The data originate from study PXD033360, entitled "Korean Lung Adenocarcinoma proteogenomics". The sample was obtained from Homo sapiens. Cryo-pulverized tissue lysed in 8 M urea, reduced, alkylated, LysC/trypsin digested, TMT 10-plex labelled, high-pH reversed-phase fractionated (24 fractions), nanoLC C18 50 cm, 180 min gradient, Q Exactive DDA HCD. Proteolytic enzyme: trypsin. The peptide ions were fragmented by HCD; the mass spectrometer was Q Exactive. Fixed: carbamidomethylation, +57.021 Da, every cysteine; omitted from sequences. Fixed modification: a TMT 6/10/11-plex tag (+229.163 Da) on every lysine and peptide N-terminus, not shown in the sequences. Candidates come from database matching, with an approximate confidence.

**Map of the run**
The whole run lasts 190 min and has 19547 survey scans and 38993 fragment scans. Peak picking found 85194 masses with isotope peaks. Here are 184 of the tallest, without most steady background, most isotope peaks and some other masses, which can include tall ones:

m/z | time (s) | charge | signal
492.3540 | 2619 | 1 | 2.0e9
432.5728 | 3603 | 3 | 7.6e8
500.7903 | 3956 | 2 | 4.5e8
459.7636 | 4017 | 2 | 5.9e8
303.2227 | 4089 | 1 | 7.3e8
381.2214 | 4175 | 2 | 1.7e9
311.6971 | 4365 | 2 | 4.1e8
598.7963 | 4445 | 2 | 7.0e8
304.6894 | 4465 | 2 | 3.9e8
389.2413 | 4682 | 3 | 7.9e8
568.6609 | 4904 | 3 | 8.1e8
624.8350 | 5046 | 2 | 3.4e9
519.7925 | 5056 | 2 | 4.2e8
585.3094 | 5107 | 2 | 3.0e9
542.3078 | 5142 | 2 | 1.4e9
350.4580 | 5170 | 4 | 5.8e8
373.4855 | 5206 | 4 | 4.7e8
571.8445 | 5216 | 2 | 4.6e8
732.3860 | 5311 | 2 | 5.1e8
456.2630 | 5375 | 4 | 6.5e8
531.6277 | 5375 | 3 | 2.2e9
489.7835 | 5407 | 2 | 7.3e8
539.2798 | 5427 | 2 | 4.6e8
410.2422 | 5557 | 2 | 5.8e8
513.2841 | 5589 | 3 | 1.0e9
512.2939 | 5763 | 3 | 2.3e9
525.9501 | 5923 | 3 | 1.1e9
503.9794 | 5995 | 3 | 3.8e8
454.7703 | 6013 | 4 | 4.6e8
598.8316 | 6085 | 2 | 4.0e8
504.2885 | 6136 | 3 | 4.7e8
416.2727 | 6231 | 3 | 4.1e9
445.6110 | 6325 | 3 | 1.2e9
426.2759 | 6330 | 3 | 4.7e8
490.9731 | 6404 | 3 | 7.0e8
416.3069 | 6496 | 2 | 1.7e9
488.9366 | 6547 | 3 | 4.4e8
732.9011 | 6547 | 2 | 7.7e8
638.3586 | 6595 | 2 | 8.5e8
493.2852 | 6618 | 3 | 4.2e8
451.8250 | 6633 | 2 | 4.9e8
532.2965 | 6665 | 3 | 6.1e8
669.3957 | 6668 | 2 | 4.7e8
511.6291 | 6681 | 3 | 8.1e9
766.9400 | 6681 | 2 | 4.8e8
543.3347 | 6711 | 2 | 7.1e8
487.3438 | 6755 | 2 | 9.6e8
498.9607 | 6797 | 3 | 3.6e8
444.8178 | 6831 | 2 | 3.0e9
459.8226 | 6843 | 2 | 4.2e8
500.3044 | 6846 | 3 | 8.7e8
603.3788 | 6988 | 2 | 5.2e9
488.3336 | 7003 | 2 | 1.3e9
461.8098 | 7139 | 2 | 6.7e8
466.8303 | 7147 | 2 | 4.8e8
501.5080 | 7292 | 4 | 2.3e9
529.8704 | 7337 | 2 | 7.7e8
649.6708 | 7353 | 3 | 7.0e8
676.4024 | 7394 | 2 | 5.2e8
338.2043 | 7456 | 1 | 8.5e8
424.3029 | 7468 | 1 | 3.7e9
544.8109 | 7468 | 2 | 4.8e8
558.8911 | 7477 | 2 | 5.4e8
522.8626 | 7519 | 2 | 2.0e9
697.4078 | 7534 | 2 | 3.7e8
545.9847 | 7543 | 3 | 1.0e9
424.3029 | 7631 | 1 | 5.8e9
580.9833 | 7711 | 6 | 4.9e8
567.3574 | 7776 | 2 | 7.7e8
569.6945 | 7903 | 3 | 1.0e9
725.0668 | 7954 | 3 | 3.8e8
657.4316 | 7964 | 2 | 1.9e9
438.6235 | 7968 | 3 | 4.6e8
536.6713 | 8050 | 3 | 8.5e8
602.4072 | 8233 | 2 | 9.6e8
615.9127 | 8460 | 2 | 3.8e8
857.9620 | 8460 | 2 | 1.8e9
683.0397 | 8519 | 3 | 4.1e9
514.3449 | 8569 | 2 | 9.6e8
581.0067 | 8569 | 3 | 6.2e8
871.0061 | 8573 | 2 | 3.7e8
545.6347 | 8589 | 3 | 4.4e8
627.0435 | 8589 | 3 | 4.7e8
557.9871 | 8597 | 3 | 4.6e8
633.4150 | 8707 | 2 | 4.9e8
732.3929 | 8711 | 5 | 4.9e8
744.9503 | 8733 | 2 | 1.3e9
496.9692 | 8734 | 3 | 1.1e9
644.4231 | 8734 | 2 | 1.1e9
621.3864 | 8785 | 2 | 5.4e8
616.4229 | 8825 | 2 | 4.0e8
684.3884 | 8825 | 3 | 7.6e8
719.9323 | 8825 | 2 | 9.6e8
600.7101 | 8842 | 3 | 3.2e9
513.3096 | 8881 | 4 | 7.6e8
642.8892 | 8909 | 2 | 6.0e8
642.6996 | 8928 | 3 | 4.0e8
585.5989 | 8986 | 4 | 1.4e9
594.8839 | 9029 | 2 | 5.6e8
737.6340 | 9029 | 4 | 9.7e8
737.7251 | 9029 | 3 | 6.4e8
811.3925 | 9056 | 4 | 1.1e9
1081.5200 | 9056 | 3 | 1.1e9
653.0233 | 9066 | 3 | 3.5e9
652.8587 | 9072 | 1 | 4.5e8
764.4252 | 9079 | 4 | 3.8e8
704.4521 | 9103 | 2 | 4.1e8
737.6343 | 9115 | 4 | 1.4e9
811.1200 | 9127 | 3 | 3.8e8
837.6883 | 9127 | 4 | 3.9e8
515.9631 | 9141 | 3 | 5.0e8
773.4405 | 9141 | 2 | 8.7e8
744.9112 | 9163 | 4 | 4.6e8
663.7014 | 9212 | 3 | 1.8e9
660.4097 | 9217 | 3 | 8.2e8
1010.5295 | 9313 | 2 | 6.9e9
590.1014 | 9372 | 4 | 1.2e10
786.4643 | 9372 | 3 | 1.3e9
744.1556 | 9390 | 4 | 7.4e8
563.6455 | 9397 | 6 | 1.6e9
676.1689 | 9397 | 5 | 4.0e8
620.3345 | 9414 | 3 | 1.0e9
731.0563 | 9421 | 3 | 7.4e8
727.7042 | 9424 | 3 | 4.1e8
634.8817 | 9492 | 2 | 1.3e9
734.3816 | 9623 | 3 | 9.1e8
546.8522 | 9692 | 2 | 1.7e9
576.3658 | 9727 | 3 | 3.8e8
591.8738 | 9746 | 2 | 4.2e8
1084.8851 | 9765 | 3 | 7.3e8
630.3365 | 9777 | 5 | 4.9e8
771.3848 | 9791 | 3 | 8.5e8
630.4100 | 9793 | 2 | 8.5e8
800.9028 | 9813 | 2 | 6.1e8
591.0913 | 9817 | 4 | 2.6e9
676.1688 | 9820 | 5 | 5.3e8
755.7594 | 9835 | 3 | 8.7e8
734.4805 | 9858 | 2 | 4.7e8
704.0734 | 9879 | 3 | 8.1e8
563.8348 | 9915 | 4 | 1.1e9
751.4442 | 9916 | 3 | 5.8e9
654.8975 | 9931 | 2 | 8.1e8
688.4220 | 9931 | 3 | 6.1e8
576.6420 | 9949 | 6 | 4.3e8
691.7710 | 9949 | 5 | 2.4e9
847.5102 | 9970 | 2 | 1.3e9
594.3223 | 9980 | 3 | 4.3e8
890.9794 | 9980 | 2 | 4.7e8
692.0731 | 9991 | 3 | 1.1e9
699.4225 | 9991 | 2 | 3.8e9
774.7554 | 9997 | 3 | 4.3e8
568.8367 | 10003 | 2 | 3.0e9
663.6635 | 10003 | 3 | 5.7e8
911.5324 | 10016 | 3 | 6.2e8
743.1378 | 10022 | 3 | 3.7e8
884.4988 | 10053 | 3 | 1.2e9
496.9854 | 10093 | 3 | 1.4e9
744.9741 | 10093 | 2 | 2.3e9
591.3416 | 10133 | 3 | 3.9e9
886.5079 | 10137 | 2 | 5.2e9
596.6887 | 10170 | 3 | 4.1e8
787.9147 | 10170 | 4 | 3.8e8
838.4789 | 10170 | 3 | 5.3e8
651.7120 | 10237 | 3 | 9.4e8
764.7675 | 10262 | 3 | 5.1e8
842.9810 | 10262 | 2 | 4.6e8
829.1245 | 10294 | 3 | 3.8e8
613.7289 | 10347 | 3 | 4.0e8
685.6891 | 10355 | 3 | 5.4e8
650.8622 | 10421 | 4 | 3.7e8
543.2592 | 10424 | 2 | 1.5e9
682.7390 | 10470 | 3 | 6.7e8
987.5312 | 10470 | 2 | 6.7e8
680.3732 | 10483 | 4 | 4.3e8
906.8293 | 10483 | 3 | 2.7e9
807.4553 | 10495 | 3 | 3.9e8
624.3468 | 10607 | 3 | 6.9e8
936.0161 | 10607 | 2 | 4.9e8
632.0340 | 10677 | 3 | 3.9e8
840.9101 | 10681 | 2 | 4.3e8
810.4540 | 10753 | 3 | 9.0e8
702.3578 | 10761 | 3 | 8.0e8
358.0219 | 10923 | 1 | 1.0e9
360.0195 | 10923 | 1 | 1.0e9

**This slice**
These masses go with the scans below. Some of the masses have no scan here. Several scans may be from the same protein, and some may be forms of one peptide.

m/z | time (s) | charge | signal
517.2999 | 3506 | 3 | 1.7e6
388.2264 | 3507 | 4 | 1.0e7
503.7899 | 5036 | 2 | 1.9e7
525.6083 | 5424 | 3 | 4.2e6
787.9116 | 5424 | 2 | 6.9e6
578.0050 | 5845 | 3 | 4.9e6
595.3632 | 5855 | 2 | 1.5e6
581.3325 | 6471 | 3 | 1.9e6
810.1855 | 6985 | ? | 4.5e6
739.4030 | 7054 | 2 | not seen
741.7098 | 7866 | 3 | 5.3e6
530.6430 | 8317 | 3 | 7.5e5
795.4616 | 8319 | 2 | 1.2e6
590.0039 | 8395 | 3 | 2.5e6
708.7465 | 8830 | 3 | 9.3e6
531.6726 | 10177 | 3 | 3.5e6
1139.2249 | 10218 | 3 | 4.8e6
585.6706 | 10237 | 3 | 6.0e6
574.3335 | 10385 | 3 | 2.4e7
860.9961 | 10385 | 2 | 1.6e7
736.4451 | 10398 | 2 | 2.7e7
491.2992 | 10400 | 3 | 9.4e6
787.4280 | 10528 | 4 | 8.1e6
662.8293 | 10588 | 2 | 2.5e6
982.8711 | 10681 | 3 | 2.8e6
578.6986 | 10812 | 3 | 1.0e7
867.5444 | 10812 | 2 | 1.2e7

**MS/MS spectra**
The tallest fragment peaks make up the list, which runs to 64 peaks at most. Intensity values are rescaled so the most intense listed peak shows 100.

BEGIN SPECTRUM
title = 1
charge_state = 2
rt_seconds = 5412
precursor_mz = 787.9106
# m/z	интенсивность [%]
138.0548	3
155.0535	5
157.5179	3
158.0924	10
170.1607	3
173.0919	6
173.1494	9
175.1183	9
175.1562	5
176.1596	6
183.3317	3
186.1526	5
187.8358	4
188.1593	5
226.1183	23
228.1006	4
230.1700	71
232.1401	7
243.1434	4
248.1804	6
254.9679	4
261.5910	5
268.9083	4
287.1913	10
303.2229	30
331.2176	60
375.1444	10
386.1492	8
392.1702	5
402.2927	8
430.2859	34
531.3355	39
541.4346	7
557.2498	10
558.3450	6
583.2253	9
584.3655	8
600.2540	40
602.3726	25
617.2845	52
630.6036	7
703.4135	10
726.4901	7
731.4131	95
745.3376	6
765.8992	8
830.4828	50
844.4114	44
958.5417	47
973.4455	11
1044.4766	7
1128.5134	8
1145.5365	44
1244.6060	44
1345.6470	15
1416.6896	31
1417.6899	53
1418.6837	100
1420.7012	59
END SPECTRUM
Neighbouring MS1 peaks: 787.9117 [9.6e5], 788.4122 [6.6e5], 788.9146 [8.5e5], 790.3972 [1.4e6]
Peaks accounted for: y1 at 175.1183, y2 at 232.1401, y3 at 392.1702, y5 at 617.2845, y6 at 745.3376, y7 at 844.4114, y8 at 973.4455, y9 at 1044.4766, y10 at 1145.5365, y11 at 1244.6060, b1 at 331.2176, b2 at 430.2859, b3 at 531.3355, b4 at 602.3726, b5 at 731.4131, b6 at 830.4828, b7 at 958.5417, y1-NH3 at 158.0924, y3-NH3 at 375.1444, y5-NH3 at 600.2540, y10-NH3 at 1128.5134, b4-H2O at 584.3655, a1 at 303.2229, a2 at 402.2927, a5 at 703.4135, TA internal at 173.0919, QP internal at 226.1183, PQC internal at 386.1492, whole tag at 230.1700
Proposed peptide: TVTAEVQPQCGR (99%)
Source protein: Prolyl 3-hydroxylase 1 (P3H1, Q32P28)

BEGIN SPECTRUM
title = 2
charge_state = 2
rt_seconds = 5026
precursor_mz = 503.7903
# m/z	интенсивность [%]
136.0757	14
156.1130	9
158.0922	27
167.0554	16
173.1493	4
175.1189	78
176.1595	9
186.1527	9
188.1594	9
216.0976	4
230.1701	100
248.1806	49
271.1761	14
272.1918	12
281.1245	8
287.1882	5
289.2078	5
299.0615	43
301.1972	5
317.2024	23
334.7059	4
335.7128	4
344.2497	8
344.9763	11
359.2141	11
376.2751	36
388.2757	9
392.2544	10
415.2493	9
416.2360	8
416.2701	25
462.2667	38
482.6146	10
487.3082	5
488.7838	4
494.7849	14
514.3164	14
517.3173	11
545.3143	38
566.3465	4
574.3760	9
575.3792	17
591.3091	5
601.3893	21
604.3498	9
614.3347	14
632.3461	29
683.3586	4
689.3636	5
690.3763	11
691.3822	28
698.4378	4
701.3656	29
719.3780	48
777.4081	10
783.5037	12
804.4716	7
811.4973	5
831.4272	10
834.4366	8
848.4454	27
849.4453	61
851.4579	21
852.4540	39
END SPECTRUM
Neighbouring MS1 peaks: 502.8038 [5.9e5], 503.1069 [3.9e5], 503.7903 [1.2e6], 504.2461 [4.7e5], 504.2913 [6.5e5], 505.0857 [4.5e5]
Peaks accounted for: y1 at 175.1189, y4 at 462.2667, y5 at 591.3091, y6 at 690.3763, b1 at 317.2024, b2 at 416.2701, b3 at 545.3143, b4 at 632.3461, b5 at 719.3780, y1-NH3 at 158.0922, y2-NH3 at 271.1761, b4-H2O at 614.3347, b5-H2O at 701.3656, a1 at 289.2078, a2 at 388.2757, a3 at 517.3173, a4 at 604.3498, a5 at 691.3822, parent-H2O++ at 494.7849, whole tag at 230.1701
Proposed peptide: SVESSLR (98%)
Source protein: Calcium and integrin-binding protein 1 (CIB1, Q99828)

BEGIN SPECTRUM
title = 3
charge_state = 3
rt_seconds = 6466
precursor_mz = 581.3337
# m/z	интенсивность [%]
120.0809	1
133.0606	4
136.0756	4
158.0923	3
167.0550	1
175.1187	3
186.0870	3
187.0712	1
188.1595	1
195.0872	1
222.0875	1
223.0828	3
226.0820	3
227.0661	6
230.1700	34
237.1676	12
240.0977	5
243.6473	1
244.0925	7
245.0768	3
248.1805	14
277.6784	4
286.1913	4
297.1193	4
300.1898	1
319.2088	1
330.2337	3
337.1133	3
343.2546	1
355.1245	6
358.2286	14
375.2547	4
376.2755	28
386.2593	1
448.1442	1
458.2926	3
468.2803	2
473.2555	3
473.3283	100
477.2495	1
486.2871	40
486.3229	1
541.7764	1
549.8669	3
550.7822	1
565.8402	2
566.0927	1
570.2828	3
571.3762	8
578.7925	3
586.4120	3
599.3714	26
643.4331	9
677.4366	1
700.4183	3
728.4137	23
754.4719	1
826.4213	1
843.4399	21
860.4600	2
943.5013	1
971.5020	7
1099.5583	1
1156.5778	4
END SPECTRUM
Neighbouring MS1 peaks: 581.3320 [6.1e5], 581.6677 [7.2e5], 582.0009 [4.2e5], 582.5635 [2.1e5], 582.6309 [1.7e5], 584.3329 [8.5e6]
Peaks accounted for: y1 at 376.2755, y2 at 473.3283, y2++ at 237.1676, y3 at 586.4120, y4 at 643.4331, b1 at 358.2286, b2 at 486.2871, b3 at 599.3714, b4 at 728.4137, b5 at 843.4399, b6 at 971.5020, b7 at 1099.5583, b8 at 1156.5778, y5-NH3 at 754.4719, b2-H2O at 468.2803, b5-NH3 at 826.4213, a1 at 330.2337, a2 at 458.2926, a3 at 571.3762, a4 at 700.4183, a6 at 943.5013, QG-CO internal at 158.0923, QG internal at 186.0870, ED-H2O internal at 227.0661, DQ internal at 244.0925, ED internal at 245.0768, whole tag at 230.1700
Proposed peptide: QQIEDQQGLPK (99%)
Source protein: 2'-5'-oligoadenylate synthase-like protein (OASL, Q15646)

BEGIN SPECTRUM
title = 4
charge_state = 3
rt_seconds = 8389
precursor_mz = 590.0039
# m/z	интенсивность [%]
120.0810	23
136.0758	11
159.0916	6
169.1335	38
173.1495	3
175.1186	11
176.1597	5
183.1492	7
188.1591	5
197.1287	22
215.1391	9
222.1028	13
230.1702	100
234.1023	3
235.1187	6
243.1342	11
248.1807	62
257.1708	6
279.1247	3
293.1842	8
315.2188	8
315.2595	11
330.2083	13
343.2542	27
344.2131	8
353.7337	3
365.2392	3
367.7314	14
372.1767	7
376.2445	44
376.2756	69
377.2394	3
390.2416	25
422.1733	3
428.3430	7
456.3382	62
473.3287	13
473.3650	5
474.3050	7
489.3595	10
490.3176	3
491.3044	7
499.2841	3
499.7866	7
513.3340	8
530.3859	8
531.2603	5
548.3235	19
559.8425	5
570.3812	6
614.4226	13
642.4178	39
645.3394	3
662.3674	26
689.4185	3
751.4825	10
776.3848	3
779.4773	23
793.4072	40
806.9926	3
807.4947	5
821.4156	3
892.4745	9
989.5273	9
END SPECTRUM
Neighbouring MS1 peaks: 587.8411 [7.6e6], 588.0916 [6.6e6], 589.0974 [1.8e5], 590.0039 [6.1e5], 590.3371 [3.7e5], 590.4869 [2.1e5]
Peaks accounted for: y1 at 376.2756, y2 at 491.3044, y3 at 548.3235, y4 at 662.3674, y5 at 793.4072, y6 at 892.4745, y7 at 989.5273, b1 at 343.2542, b2 at 456.3382, b3 at 642.4178, b4 at 779.4773, b4++ at 390.2416, y4-NH3 at 645.3394, y5-NH3 at 776.3848, a1 at 315.2595, a2 at 428.3430, a3 at 614.4226, a4 at 751.4825, PV-CO internal at 169.1335, PV internal at 197.1287, HP internal at 235.1187, immonium W at 159.0916, whole tag at 230.1702
Proposed peptide: LLWHPVMNGDK (99%)
Source protein: Myoferlin (MYOF, Q9NZM1)

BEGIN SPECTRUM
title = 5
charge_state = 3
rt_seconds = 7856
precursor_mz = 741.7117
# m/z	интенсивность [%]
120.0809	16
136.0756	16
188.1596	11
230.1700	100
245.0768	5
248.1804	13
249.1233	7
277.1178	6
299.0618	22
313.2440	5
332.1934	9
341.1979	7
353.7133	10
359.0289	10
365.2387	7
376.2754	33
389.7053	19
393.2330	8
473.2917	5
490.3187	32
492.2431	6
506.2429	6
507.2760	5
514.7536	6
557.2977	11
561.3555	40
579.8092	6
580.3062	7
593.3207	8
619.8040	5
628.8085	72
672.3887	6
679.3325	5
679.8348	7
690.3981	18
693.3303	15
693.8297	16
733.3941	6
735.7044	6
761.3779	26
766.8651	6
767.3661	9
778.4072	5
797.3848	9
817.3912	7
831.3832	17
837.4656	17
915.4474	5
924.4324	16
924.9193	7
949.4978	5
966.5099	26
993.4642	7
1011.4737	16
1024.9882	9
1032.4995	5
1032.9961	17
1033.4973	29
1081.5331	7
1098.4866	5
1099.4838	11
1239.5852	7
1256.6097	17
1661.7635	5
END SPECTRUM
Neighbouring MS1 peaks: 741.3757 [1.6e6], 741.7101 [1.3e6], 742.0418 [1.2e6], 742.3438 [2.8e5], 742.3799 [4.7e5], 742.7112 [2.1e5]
Peaks accounted for: y1 at 376.2754, y2 at 490.3187, y3 at 561.3555, y4 at 690.3981, y5 at 837.4656, y6 at 966.5099, y7 at 1081.5331, y14++ at 915.4474, b1 at 393.2330, b3 at 507.2760, b4++ at 332.1934, b5 at 778.4072, b5++ at 389.7053, b7++ at 514.7536, b9 at 1256.6097, b9++ at 628.8085, b10++ at 693.3303, b11++ at 766.8651, b12 at 1661.7635, b12++ at 831.3832, y2-NH3 at 473.2917, y4-H2O at 672.3887, b5-NH3 at 761.3779, b6-NH3 at 924.4324, b7-NH3 at 1011.4737, b7-NH3++ at 506.2429, b9-NH3 at 1239.5852, b9-H2O++ at 619.8040, a1 at 365.2387, parent-NH3+++ at 735.7044, DE internal at 245.0768, EF-CO internal at 249.1233, EF internal at 277.1178, immonium F at 120.0809, immonium Y at 136.0756, whole tag at 230.1700, b10++ 13C at 693.8297, b11++ 13C at 767.3661
Proposed peptide: YGGRDYSLDEFEANK via the M+1 peak (99%)
Source protein: Myoferlin (MYOF, Q9NZM1)

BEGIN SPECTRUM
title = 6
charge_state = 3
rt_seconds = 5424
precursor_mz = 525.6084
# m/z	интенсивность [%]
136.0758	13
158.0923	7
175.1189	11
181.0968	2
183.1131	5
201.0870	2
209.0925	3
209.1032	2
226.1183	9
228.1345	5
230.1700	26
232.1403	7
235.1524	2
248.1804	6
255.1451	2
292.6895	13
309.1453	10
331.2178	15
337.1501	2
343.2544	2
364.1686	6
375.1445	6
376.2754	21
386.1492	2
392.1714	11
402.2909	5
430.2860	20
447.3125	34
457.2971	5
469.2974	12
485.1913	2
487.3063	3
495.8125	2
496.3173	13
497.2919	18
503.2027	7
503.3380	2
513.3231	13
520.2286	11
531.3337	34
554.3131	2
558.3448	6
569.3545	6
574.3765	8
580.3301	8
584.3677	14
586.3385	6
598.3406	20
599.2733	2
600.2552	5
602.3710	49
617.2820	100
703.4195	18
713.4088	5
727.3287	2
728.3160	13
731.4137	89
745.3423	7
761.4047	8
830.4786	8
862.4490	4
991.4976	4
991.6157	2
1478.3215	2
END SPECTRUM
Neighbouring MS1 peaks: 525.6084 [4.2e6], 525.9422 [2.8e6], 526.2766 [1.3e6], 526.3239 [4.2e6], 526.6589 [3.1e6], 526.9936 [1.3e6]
The same neutral mass as scan 1, at another charge and at about the same time. Shared peaks include scan 1's b4, b5, b6, y1, y2, y3, y5 and y6.
Peaks accounted for: y1 at 175.1189, y2 at 232.1403, y3 at 392.1714, y4 at 520.2286, y5 at 617.2820, y5++ at 309.1453, y6 at 745.3423, b1 at 331.2178, b2 at 430.2860, b3 at 531.3337, b4 at 602.3710, b5 at 731.4137, b6 at 830.4786, y1-NH3 at 158.0923, y3-NH3 at 375.1445, y4-NH3 at 503.2027, y5-NH3 at 600.2552, y6-NH3 at 728.3160, b3-H2O at 513.3231, b5-H2O at 713.4088, a2 at 402.2909, a3 at 503.3380, a4 at 574.3765, a5 at 703.4195, AE internal at 201.0870, QP internal at 226.1183, VQ internal at 228.1345, PQC internal at 386.1492, whole tag at 230.1700
Proposed peptide: TVTAEVQPQCGR (99%)
Source protein: Prolyl 3-hydroxylase 1 (P3H1, Q32P28)

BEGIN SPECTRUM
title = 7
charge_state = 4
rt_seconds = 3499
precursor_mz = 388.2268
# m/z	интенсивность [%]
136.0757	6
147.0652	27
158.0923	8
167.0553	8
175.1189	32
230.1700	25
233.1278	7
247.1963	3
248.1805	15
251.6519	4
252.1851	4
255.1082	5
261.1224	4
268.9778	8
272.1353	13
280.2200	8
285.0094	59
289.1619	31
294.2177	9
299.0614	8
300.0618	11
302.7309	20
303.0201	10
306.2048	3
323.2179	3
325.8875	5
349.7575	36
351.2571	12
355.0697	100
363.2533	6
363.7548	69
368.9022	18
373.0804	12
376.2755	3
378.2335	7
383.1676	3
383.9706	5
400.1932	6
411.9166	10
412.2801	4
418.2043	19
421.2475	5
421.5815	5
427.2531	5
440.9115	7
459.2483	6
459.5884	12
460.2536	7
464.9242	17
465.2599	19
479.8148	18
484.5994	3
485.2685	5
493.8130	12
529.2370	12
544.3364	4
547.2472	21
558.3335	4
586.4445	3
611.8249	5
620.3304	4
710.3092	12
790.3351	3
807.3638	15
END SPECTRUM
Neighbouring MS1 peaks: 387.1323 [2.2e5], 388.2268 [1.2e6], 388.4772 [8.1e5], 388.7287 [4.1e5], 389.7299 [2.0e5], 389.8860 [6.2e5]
Peaks accounted for: y1 at 175.1189, y2 at 289.1619, y3 at 418.2043, y4 at 547.2472, y5 at 710.3092, y6 at 807.3638, b1++ at 294.2177, b5+++ at 378.2335, b6+++ at 421.2475, y1-NH3 at 158.0923, y2-NH3 at 272.1353, y3-H2O at 400.1932, y4-H2O at 529.2370, y6-NH3 at 790.3351, b2-NH3++ at 363.7548, b3-NH3++ at 412.2801, b4-NH3++ at 493.8130, b5-NH3++ at 558.3335, parent-NH3++++ at 383.9706, immonium Y at 136.0757, whole tag at 230.1700, b6+++ 13C at 421.5815
Proposed peptide: KRPYEENR (99%)
Source protein: Heterogeneous nuclear ribonucleoprotein U-like protein 1 (HNRNPUL1, Q9BUJ2)

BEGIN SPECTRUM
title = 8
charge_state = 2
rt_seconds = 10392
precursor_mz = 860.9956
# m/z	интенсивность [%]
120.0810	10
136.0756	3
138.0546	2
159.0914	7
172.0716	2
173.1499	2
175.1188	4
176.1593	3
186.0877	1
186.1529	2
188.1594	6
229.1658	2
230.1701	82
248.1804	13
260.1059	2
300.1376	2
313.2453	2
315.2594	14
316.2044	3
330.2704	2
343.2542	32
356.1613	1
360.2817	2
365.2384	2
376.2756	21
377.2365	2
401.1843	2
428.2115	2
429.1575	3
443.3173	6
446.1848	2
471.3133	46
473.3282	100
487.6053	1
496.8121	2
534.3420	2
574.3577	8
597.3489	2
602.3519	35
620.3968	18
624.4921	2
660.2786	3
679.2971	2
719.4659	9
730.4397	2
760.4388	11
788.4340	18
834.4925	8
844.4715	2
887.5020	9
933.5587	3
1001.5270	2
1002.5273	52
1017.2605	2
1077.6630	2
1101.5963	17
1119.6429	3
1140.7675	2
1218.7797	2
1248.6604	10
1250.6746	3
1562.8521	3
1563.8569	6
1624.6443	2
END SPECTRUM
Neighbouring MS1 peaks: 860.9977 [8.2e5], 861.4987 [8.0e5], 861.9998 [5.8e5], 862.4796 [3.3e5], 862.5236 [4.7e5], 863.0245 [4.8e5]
Peaks accounted for: y1 at 376.2756, y2 at 473.3282, y3 at 620.3968, y4 at 719.4659, y5 at 834.4925, y6 at 933.5587, y7 at 1119.6429, y8 at 1250.6746, b1 at 343.2542, b2 at 471.3133, b3 at 602.3519, b4 at 788.4340, b5 at 887.5020, b6 at 1002.5273, b7 at 1101.5963, b8 at 1248.6604, a1 at 315.2594, a2 at 443.3173, a3 at 574.3577, a4 at 760.4388, QM internal at 260.1059, WVD internal at 401.1843, QMW internal at 446.1848, immonium F at 120.0810, immonium W at 159.0914, whole tag at 230.1701
Proposed peptide: LQMWVDVFPK (99%)
Source protein: Myoferlin (MYOF, Q9NZM1)

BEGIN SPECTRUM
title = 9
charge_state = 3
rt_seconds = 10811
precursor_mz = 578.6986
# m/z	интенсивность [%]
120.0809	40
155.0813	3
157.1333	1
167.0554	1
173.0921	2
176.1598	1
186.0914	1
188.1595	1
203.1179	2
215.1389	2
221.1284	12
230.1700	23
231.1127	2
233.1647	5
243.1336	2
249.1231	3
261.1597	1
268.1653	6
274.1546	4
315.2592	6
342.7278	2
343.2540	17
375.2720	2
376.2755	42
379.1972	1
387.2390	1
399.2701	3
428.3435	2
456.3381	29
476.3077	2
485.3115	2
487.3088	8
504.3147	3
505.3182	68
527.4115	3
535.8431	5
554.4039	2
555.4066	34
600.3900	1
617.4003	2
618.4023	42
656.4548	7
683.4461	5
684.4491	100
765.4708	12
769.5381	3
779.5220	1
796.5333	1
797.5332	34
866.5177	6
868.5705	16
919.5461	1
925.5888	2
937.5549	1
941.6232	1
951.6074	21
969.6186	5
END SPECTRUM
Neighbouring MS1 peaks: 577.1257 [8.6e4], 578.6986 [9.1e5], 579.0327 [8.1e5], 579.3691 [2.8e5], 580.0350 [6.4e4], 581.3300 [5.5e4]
Peaks accounted for: y1 at 376.2755, y2 at 505.3182, y3 at 618.4023, y4 at 765.4708, y5 at 866.5177, y6 at 937.5549, b1 at 343.2540, b2 at 456.3381, b3 at 555.4066, b4 at 684.4491, b5 at 797.5332, b6 at 868.5705, b7 at 969.6186, y2-H2O at 487.3088, y3-H2O at 600.3900, y6-H2O at 919.5461, b5-H2O at 779.5220, b7-H2O at 951.6074, a1 at 315.2592, a2 at 428.3435, a3 at 527.4115, a4 at 656.4548, a5 at 769.5381, a7 at 941.6232, AT-H2O internal at 155.0813, AT internal at 173.0921, EL-CO internal at 215.1389, TF-CO internal at 221.1284, TF-H2O internal at 231.1127, FL-CO internal at 233.1647, EL internal at 243.1336, TF internal at 249.1231, FL internal at 261.1597, immonium F at 120.0809, whole tag at 230.1700
Proposed peptide: ILVELATFLEK (99%)
Source protein: Myoferlin (MYOF, Q9NZM1)

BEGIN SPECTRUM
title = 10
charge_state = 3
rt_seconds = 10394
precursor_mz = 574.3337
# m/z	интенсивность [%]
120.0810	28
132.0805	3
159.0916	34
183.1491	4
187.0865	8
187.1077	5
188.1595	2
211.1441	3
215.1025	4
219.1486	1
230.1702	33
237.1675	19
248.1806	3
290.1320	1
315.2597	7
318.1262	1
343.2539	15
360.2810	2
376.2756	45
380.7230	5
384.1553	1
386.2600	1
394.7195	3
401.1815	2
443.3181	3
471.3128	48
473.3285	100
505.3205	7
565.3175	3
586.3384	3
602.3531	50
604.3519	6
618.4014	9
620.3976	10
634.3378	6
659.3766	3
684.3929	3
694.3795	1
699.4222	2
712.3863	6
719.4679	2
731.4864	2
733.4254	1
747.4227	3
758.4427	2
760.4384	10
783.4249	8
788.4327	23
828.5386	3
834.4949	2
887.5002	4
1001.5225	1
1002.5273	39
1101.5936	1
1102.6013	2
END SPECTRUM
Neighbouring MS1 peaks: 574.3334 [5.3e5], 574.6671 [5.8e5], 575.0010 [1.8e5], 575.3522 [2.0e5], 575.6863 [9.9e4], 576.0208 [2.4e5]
Same neutral mass as scan 8, in a different charge state and at about the same time. Recurring here: that scan's b5, b6, b7, y1, y2, y3, y4 and y5.
Peaks accounted for: y1 at 376.2756, y2 at 473.3285, y2++ at 237.1675, y3 at 620.3976, y4 at 719.4679, y5 at 834.4949, b1 at 343.2539, b2 at 471.3128, b3 at 602.3531, b4 at 788.4327, b5 at 887.5002, b6 at 1002.5273, b7 at 1101.5936, a1 at 315.2597, a2 at 443.3181, a4 at 760.4384, VD-CO internal at 187.1077, VD internal at 215.1025, MW-CO internal at 290.1320, MW internal at 318.1262, WVD internal at 401.1815, immonium F at 120.0810, immonium W at 159.0916, whole tag at 230.1702
Proposed peptide: LQMWVDVFPK (99%)
Source protein: Myoferlin (MYOF, Q9NZM1)

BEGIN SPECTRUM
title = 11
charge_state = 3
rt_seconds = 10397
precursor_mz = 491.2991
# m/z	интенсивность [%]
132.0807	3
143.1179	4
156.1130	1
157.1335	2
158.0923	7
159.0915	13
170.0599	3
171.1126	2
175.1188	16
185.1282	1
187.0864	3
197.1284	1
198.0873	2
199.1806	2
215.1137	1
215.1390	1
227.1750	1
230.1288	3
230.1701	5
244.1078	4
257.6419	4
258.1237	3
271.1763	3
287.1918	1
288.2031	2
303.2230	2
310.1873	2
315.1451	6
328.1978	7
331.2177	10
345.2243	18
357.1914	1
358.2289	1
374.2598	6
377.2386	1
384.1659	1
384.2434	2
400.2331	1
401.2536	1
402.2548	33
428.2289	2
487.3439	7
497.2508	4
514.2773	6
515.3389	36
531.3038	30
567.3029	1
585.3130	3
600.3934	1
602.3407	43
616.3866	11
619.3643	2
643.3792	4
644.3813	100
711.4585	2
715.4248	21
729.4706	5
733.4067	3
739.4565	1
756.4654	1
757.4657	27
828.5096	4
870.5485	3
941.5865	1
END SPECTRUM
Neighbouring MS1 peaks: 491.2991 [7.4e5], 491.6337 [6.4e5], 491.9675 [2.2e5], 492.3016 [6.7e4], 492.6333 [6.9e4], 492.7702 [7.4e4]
Peaks accounted for: y1 at 175.1188, y2 at 288.2031, y3 at 345.2243, y4 at 531.3038, y5 at 602.3407, y6 at 715.4248, y7 at 828.5096, b1 at 331.2177, b2 at 402.2548, b3 at 515.3389, b4 at 644.3813, b5 at 757.4657, b6 at 870.5485, b7 at 941.5865, y1-NH3 at 158.0923, y2-NH3 at 271.1763, y3-NH3 at 328.1978, y4-NH3 at 514.2773, y4-NH3++ at 257.6419, y5-NH3 at 585.3130, b2-H2O at 384.2434, b5-H2O at 739.4565, a1 at 303.2230, a2 at 374.2598, a3 at 487.3439, a4 at 616.3866, a5 at 729.4706, GL-CO internal at 143.1179, AI-CO internal at 157.1335, GL internal at 171.1126, AI internal at 185.1282, IL-CO internal at 199.1806, IL internal at 227.1750, AW-CO internal at 230.1288, WG internal at 244.1078, AW internal at 258.1237, AWG internal at 315.1451, WGL internal at 357.1914, LAWG internal at 428.2289, immonium W at 159.0915, whole tag at 230.1701
Proposed peptide: TAIEILAWGLR (99%)
Source protein: Myoferlin (MYOF, Q9NZM1) (or a close relative)

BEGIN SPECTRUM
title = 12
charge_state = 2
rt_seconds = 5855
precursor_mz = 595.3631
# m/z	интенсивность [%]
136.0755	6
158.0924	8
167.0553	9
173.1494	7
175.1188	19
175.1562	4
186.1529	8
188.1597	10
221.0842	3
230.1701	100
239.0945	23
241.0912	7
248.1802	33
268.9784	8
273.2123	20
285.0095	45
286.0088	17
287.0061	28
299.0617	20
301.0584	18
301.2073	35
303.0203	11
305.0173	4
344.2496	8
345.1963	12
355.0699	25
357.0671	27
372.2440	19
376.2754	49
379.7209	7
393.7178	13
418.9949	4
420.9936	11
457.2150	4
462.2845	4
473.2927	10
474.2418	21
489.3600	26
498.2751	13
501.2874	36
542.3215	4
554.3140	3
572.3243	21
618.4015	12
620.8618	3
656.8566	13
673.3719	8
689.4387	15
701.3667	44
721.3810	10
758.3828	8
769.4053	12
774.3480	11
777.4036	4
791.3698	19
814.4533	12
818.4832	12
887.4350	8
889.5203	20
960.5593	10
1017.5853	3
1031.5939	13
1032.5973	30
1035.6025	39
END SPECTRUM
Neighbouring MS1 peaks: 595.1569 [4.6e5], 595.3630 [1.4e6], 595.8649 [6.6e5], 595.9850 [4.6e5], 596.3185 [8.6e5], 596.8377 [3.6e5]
Peaks accounted for: y1 at 376.2754, y2 at 489.3600, y3 at 618.4015, y4 at 689.4387, y5 at 818.4832, y6 at 889.5203, b1 at 301.2073, b2 at 372.2440, b3 at 501.2874, b4 at 572.3243, b5 at 701.3667, b6 at 814.4533, b4-H2O at 554.3140, a1 at 273.2123, a2 at 344.2496, a3 at 473.2927, a5 at 673.3719, whole tag at 230.1701
Proposed peptide: AAEAELK (99%)
Source protein: Intraflagellar transport protein 56 (IFT56, A0AVF1)

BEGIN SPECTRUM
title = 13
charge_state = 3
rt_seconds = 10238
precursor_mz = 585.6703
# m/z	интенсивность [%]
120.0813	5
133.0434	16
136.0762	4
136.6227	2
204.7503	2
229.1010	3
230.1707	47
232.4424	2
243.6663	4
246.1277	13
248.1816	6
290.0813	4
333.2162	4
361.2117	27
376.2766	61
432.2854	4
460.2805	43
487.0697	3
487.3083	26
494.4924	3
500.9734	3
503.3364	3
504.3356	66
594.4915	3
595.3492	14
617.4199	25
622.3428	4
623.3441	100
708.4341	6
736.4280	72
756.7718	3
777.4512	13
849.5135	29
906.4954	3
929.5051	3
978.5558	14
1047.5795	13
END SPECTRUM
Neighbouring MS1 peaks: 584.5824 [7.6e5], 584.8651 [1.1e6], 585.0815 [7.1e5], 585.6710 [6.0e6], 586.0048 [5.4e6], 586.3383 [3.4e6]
Peaks accounted for: y1 at 376.2766, y2 at 504.3356, y3 at 617.4199, y4 at 777.4512, y5 at 906.4954, b1 at 361.2117, b2 at 460.2805, b3 at 623.3441, b4 at 736.4280, b5 at 849.5135, b6 at 978.5558, y2-NH3 at 487.3083, a1 at 333.2162, a2 at 432.2854, a3 at 595.3492, a4 at 708.4341, EC internal at 290.0813, immonium C(cam) at 133.0434, immonium Y at 136.0762, whole tag at 230.1707
Proposed peptide: MVYLLECLQK (99%)
Source protein: Probable ATP-dependent RNA helicase DDX41 (DDX41, Q9UJV9)

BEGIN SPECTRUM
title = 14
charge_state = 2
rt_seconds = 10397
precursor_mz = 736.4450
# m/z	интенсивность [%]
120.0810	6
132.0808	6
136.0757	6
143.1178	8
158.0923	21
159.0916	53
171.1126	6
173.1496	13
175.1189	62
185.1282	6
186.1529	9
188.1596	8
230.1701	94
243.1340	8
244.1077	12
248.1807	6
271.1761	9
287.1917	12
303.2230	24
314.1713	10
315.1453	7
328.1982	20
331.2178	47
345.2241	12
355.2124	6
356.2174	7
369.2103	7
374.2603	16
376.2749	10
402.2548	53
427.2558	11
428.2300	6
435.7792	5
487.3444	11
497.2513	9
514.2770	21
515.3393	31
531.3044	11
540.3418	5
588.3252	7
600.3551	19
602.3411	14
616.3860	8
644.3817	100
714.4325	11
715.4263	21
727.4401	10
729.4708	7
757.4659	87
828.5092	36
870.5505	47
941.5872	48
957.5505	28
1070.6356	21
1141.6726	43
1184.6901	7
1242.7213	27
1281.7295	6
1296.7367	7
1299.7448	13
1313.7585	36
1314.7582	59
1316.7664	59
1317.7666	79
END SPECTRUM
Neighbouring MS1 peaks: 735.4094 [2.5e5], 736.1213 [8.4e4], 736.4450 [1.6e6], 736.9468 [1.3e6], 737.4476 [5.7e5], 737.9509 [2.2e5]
Same neutral mass as scan 11, in a different charge state and at about the same time. The peaks in common include that scan's b6, b7, y1, y3, y4, y5, y6 and y7.
Peaks accounted for: y1 at 175.1189, y3 at 345.2241, y4 at 531.3044, y5 at 602.3411, y6 at 715.4263, y7 at 828.5092, y8 at 957.5505, y9 at 1070.6356, y10 at 1141.6726, b1 at 331.2178, b2 at 402.2548, b3 at 515.3393, b4 at 644.3817, b5 at 757.4659, b6 at 870.5505, b7 at 941.5872, b9 at 1184.6901, y1-NH3 at 158.0923, y2-NH3 at 271.1761, y3-NH3 at 328.1982, y4-NH3 at 514.2770, a1 at 303.2230, a2 at 374.2603, a3 at 487.3444, a4 at 616.3860, a5 at 729.4708, parent-H2O++ at 727.4401, GL-CO internal at 143.1178, GL internal at 171.1126, AI internal at 185.1282, IE internal at 243.1340, WG internal at 244.1077, AIE internal at 314.1713, AWG internal at 315.1453, IEI internal at 356.2174, AIEI internal at 427.2558, LAWG internal at 428.2300, immonium W at 159.0916, whole tag at 230.1701
Proposed peptide: TAIEILAWGLR (99%)
Source protein: Myoferlin (MYOF, Q9NZM1) (or a close relative)

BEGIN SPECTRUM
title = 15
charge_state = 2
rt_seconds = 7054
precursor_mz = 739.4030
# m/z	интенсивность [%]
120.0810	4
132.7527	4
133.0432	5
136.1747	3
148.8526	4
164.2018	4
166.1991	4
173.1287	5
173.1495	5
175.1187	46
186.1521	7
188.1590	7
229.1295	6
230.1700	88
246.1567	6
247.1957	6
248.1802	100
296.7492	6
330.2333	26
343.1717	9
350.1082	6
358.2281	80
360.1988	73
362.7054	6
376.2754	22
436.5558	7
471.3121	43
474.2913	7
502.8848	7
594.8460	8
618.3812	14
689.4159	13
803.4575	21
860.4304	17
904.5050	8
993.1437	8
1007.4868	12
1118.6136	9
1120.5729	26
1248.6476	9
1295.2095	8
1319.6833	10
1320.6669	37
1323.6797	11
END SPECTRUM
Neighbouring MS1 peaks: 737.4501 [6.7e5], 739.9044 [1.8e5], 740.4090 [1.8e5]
Peaks accounted for: y1 at 175.1187, y2 at 246.1567, y3 at 360.1988, y8 at 860.4304, y9 at 1007.4868, y10 at 1120.5729, b1 at 358.2281, b2 at 471.3121, b3 at 618.3812, b4 at 689.4159, b5 at 803.4575, b6 at 904.5050, b8 at 1118.6136, y2-NH3 at 229.1295, y3-NH3 at 343.1717, a1 at 330.2333, immonium F at 120.0810, whole tag at 230.1700
Proposed peptide: QIFANTVDNAR (99%)
Source protein: Keratin, type I cytoskeletal 18 (KRT18, P05783) (or a close relative)

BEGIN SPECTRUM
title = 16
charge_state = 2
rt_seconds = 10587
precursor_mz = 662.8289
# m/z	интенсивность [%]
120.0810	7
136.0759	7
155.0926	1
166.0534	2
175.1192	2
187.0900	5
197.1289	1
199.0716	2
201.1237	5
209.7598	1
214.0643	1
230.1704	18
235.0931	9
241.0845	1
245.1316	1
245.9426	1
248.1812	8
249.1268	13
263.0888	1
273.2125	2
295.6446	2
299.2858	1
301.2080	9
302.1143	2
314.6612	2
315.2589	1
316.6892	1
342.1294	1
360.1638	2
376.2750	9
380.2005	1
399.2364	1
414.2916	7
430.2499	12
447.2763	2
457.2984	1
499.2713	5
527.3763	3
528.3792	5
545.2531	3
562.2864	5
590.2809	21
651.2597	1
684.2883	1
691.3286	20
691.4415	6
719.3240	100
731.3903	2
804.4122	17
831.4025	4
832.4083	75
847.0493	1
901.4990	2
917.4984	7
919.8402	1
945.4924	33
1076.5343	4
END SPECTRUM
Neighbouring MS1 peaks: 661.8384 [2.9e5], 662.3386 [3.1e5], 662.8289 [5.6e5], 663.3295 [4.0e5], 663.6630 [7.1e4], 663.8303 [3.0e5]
Peaks accounted for: y2 at 249.1268, b1 at 301.2080, b2 at 430.2499, b3 at 590.2809, b4 at 719.3240, b5 at 832.4083, b6 at 945.4924, b7 at 1076.5343, a1 at 273.2125, a3 at 562.2864, a4 at 691.3286, a5 at 804.4122, a6 at 917.4984, MM-CO internal at 235.0931, LM internal at 245.1316, MM internal at 263.0888, whole tag at 230.1704
Proposed peptide: AECEILMMV (99%)
Source protein: Heterogeneous nuclear ribonucleoprotein U-like protein 1 (HNRNPUL1, Q9BUJ2)

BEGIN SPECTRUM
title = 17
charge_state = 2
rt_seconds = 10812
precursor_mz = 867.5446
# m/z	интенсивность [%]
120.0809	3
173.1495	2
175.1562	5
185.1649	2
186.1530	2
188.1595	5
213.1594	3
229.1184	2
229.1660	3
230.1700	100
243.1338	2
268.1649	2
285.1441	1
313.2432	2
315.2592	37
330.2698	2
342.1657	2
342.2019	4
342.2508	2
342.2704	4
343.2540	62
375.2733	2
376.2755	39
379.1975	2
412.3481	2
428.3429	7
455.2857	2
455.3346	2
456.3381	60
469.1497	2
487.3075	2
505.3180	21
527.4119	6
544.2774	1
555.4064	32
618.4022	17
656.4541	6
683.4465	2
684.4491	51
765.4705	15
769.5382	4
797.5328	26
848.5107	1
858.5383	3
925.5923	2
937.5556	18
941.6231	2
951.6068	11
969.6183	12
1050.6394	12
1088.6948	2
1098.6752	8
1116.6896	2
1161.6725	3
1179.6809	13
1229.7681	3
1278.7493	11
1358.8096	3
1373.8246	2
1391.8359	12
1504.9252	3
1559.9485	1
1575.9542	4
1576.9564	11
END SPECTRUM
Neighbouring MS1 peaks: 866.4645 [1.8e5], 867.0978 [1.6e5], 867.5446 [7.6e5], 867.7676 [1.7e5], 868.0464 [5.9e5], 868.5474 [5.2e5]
Same neutral mass as scan 9, at another charge and at about the same time. Shared peaks include that scan's b4, b5, b7, y1, y2, y3, y4 and y6.
Peaks accounted for: y1 at 376.2755, y2 at 505.3180, y3 at 618.4022, y4 at 765.4705, y6 at 937.5556, y7 at 1050.6394, y8 at 1179.6809, y9 at 1278.7493, y10 at 1391.8359, b1 at 343.2540, b2 at 456.3381, b3 at 555.4064, b4 at 684.4491, b5 at 797.5328, b7 at 969.6183, b8 at 1116.6896, b9 at 1229.7681, b10 at 1358.8096, y2-H2O at 487.3075, y5-H2O at 848.5107, y8-H2O at 1161.6725, y10-H2O at 1373.8246, b7-H2O at 951.6068, b8-H2O at 1098.6752, a1 at 315.2592, a2 at 428.3429, a3 at 527.4119, a4 at 656.4541, a5 at 769.5382, a7 at 941.6231, a8 at 1088.6948, parent-H2O++ at 858.5383, LV-CO internal at 185.1649, LV internal at 213.1594, VE internal at 229.1184, EL internal at 243.1338, LVE internal at 342.2019, LVEL internal at 455.2857, immonium F at 120.0809, whole tag at 230.1700
Proposed peptide: ILVELATFLEK (99%)
Source protein: Myoferlin (MYOF, Q9NZM1)

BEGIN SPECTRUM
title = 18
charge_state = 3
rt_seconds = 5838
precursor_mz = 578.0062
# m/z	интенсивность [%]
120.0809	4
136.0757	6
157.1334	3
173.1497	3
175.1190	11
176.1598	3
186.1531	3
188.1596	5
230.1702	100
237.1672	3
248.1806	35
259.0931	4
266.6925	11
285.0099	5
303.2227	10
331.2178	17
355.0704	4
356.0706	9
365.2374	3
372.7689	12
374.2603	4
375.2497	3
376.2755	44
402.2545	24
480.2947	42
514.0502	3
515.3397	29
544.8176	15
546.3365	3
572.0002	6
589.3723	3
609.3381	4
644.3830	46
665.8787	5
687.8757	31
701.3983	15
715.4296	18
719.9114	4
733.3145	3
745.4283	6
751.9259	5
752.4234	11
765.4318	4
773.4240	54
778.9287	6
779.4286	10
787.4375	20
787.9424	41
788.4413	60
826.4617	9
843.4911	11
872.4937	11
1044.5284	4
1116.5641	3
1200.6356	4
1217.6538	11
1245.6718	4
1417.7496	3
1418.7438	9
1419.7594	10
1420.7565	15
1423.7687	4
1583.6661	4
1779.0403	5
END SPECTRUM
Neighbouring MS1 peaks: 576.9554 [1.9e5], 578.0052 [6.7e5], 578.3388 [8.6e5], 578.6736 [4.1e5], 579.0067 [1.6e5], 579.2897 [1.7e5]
Peaks accounted for: y1 at 376.2755, y2++ at 266.6925, y6++ at 480.2947, y7++ at 544.8176, y8++ at 609.3381, y9++ at 665.8787, y10++ at 701.3983, b1 at 331.2178, b2 at 402.2545, b3 at 515.3397, b4 at 644.3830, b5 at 773.4240, b6 at 872.4937, b9 at 1200.6356, y4-NH3 at 715.4296, y5-NH3 at 843.4911, a1 at 303.2227, a2 at 374.2603, a5 at 745.4283, parent-H2O+++ at 572.0002, EE internal at 259.0931, whole tag at 230.1702
Proposed peptide: TAIEEVQAERK (99%)
Source protein: Prolyl 3-hydroxylase 1 (P3H1, Q32P28)

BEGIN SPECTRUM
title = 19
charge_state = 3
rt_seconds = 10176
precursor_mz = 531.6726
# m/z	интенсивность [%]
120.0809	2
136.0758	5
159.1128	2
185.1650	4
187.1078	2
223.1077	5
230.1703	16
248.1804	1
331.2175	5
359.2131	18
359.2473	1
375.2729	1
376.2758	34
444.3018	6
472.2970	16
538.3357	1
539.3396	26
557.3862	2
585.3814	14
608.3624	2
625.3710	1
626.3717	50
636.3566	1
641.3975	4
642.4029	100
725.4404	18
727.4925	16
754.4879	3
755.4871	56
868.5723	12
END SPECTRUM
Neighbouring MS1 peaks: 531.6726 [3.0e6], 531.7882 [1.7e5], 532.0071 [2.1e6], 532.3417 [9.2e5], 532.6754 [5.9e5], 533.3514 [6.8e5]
Peaks accounted for: y1 at 376.2758, y2 at 539.3396, y3 at 626.3717, y4 at 725.4404, b1 at 359.2131, b2 at 472.2970, b3 at 585.3814, b4 at 642.4029, b5 at 755.4871, b6 at 868.5723, y1-NH3 at 359.2473, y3-H2O at 608.3624, a1 at 331.2175, a2 at 444.3018, a3 at 557.3862, a5 at 727.4925, VS-CO internal at 159.1128, VS internal at 187.1078, immonium Y at 136.0758, whole tag at 230.1703
Proposed peptide: EILGIIVSYK (90%); ELLGILVSYK (5%)
Source protein: Beta-arrestin-1 (ARRB1, P49407) (or a close relative)

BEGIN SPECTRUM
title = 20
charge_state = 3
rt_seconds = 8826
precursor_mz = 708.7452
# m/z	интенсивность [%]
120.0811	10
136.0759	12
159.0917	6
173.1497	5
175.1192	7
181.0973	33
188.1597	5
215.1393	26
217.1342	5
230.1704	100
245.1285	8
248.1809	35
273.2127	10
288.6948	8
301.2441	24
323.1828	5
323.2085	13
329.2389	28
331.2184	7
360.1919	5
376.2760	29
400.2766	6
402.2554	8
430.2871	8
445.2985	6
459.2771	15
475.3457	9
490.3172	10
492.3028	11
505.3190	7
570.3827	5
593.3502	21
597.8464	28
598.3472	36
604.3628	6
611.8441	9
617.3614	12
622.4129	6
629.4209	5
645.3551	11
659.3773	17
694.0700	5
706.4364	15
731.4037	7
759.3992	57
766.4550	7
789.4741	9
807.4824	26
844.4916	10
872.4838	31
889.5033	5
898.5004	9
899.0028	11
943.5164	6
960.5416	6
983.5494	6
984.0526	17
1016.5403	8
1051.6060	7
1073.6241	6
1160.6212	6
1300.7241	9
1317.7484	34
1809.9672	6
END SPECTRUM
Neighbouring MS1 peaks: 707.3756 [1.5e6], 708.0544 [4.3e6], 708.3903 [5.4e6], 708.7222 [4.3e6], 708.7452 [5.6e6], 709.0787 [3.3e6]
Peaks accounted for: y1 at 376.2760, y2 at 505.3190, y5 at 889.5033, y6 at 960.5416, y7 at 1073.6241, y9 at 1317.7484, y9++ at 659.3773, y13++ at 898.5004, b1 at 329.2389, b2 at 492.3028, b3 at 593.3502, b4 at 706.4364, b5 at 807.4824, b7 at 1051.6060, y5-NH3 at 872.4838, y6-NH3 at 943.5164, y9-NH3 at 1300.7241, b5-H2O at 789.4741, a1 at 301.2441, immonium F at 120.0811, immonium Y at 136.0759, whole tag at 230.1704, y13++ 13C at 899.0028
Proposed peptide: VYTLTPFLANNREK (99%)
Source protein: Beta-arrestin-1 (ARRB1, P49407)

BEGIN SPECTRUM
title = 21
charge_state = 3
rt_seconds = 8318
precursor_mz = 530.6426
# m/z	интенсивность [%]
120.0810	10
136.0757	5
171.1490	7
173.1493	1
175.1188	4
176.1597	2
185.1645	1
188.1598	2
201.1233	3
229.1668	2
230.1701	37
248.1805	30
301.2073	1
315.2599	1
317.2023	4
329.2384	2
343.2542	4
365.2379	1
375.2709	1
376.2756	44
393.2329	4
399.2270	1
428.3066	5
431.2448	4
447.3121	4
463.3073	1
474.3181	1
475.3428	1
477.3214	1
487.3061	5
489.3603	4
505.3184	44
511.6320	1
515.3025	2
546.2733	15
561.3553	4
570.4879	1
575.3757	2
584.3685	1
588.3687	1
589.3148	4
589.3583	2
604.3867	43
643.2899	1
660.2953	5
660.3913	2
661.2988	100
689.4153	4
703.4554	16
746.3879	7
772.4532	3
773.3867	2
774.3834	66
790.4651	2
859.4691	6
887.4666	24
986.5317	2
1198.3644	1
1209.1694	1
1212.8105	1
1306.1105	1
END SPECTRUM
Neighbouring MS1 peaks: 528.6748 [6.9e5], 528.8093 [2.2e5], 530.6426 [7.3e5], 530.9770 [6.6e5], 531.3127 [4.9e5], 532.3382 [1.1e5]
Peaks accounted for: y1 at 376.2756, y2 at 505.3184, y3 at 604.3867, y4 at 703.4554, b1 at 317.2023, b2 at 431.2448, b3 at 546.2733, b4 at 661.2988, b5 at 774.3834, b6 at 887.4666, b7 at 986.5317, y2-H2O at 487.3061, b4-H2O at 643.2899, a5 at 746.3879, a6 at 859.4691, whole tag at 230.1701
Proposed peptide: SNDDLLVVEK (99%)
Source protein: Myoferlin (MYOF, Q9NZM1)

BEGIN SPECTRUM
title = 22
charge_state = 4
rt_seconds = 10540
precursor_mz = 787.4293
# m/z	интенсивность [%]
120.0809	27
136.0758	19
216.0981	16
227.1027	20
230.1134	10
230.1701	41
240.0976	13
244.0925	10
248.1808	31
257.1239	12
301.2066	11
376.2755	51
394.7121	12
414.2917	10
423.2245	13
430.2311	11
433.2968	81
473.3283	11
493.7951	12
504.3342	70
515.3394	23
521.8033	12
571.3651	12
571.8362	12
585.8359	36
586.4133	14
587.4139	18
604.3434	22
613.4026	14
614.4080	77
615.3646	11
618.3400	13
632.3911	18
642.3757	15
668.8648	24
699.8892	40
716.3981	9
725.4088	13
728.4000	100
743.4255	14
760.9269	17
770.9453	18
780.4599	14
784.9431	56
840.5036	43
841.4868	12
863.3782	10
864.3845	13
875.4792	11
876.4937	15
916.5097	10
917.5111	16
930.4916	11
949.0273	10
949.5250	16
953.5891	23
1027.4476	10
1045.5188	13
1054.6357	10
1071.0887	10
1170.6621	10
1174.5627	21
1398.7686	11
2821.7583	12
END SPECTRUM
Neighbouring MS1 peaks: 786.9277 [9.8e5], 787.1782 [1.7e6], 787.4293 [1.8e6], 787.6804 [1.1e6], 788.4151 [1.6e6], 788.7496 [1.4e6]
Peaks accounted for: y1 at 376.2755, y2 at 433.2968, y3 at 504.3342, y4 at 632.3911, y6 at 875.4792, b3 at 613.4026, b7++ at 521.8033, b8 at 1170.6621, b8++ at 585.8359, b9++ at 642.3757, b10 at 1398.7686, b10++ at 699.8892, b11++ at 728.4000, b12++ at 784.9431, b13++ at 841.4868, b15++ at 949.0273, y4-NH3 at 615.3646, y5-NH3 at 743.4255, b14-NH3++ at 876.4937, SQ internal at 216.0981, DQ internal at 244.0925, QQ internal at 257.1239, whole tag at 230.1701, b3 13C at 614.4080, b15++ 13C at 949.5250
Proposed peptide: RVQQMIGQIDGLISQLEMDQQAGK via the M+2 peak (98%)
Source protein: Mitochondrial proton/calcium exchanger protein (LETM1, O95202)

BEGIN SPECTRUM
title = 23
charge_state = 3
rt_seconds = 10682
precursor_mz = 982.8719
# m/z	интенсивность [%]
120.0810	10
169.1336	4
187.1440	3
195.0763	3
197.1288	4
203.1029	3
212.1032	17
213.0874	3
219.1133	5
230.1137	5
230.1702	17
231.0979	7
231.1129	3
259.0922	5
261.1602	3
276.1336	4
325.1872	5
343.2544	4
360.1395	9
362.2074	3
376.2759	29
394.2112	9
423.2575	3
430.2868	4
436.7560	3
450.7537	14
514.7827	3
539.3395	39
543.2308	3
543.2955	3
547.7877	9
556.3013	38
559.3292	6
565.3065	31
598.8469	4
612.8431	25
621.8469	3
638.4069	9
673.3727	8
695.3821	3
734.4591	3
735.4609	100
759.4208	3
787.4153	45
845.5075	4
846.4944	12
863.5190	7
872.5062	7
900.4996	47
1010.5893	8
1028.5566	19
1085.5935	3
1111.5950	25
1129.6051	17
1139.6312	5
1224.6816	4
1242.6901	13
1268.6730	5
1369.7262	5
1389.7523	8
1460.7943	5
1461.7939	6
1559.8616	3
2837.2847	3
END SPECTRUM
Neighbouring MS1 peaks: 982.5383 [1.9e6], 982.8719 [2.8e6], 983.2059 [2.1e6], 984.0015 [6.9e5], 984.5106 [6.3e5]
Peaks accounted for: none
Proposed peptide: no reliable match

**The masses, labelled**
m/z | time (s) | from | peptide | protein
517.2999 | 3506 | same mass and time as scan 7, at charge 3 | KRPYEENR | HNRNPUL1
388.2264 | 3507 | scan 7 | KRPYEENR | HNRNPUL1
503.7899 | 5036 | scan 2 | SVESSLR | CIB1
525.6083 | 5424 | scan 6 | TVTAEVQPQCGR | P3H1
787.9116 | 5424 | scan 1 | TVTAEVQPQCGR | P3H1
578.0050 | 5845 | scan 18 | TAIEEVQAERK | P3H1
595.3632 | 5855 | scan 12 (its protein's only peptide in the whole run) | AAEAELK | IFT56 (rests on one peptide)
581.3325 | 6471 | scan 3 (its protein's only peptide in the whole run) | QQIEDQQGLPK | OASL (rests on one peptide)
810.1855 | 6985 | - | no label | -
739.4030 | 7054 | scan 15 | QIFANTVDNAR | KRT18 (or a close relative)
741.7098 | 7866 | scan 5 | YGGRDYSLDEFEANK via the M+1 peak | MYOF
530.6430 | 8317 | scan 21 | SNDDLLVVEK | MYOF
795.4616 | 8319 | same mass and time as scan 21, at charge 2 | SNDDLLVVEK | MYOF
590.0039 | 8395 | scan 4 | LLWHPVMNGDK | MYOF
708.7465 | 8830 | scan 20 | VYTLTPFLANNREK | ARRB1
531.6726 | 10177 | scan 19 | EILGIIVSYK | ARRB1 (or a close relative)
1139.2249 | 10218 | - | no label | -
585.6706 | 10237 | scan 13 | MVYLLECLQK | DDX41
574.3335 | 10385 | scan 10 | LQMWVDVFPK | MYOF
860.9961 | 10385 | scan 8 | LQMWVDVFPK | MYOF
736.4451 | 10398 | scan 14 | TAIEILAWGLR | MYOF (or a close relative)
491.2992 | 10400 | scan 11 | TAIEILAWGLR | MYOF (or a close relative)
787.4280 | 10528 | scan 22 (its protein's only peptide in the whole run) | RVQQMIGQIDGLISQLEMDQQAGK via the M+2 peak | LETM1 (rests on one peptide)
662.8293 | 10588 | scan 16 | AECEILMMV | HNRNPUL1
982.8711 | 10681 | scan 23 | no label | -
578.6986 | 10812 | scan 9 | ILVELATFLEK | MYOF
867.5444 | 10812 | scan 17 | ILVELATFLEK | MYOF

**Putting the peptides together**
- Scans 1, 6 and 18: 2 peptides of Prolyl 3-hydroxylase 1 (P3H1, Q32P28). These scans cover residues 570-580 and 636-647 of its 736 residues.
- Scans 4, 5, 8, 9, 10, 11, 14, 17 and 21: 6 peptides of Myoferlin (MYOF, Q9NZM1). These scans cover residues 537-547, 558-567, 1248-1258, 1304-1314, 1700-1714 and 1760-1769 of its 2061 residues. 1 of the peptides could also come from a close relative.
- Scans 7 and 16: 2 peptides of Heterogeneous nuclear ribonucleoprotein U-like protein 1 (HNRNPUL1, Q9BUJ2). These scans cover residues 172-179 and 419-427 of its 856 residues.
- Scans 19 and 20: 2 peptides of Beta-arrestin-1 (ARRB1, P49407). These scans cover residues 271-284 and 313-322 of its 418 residues. 1 of the peptides could also come from a close relative.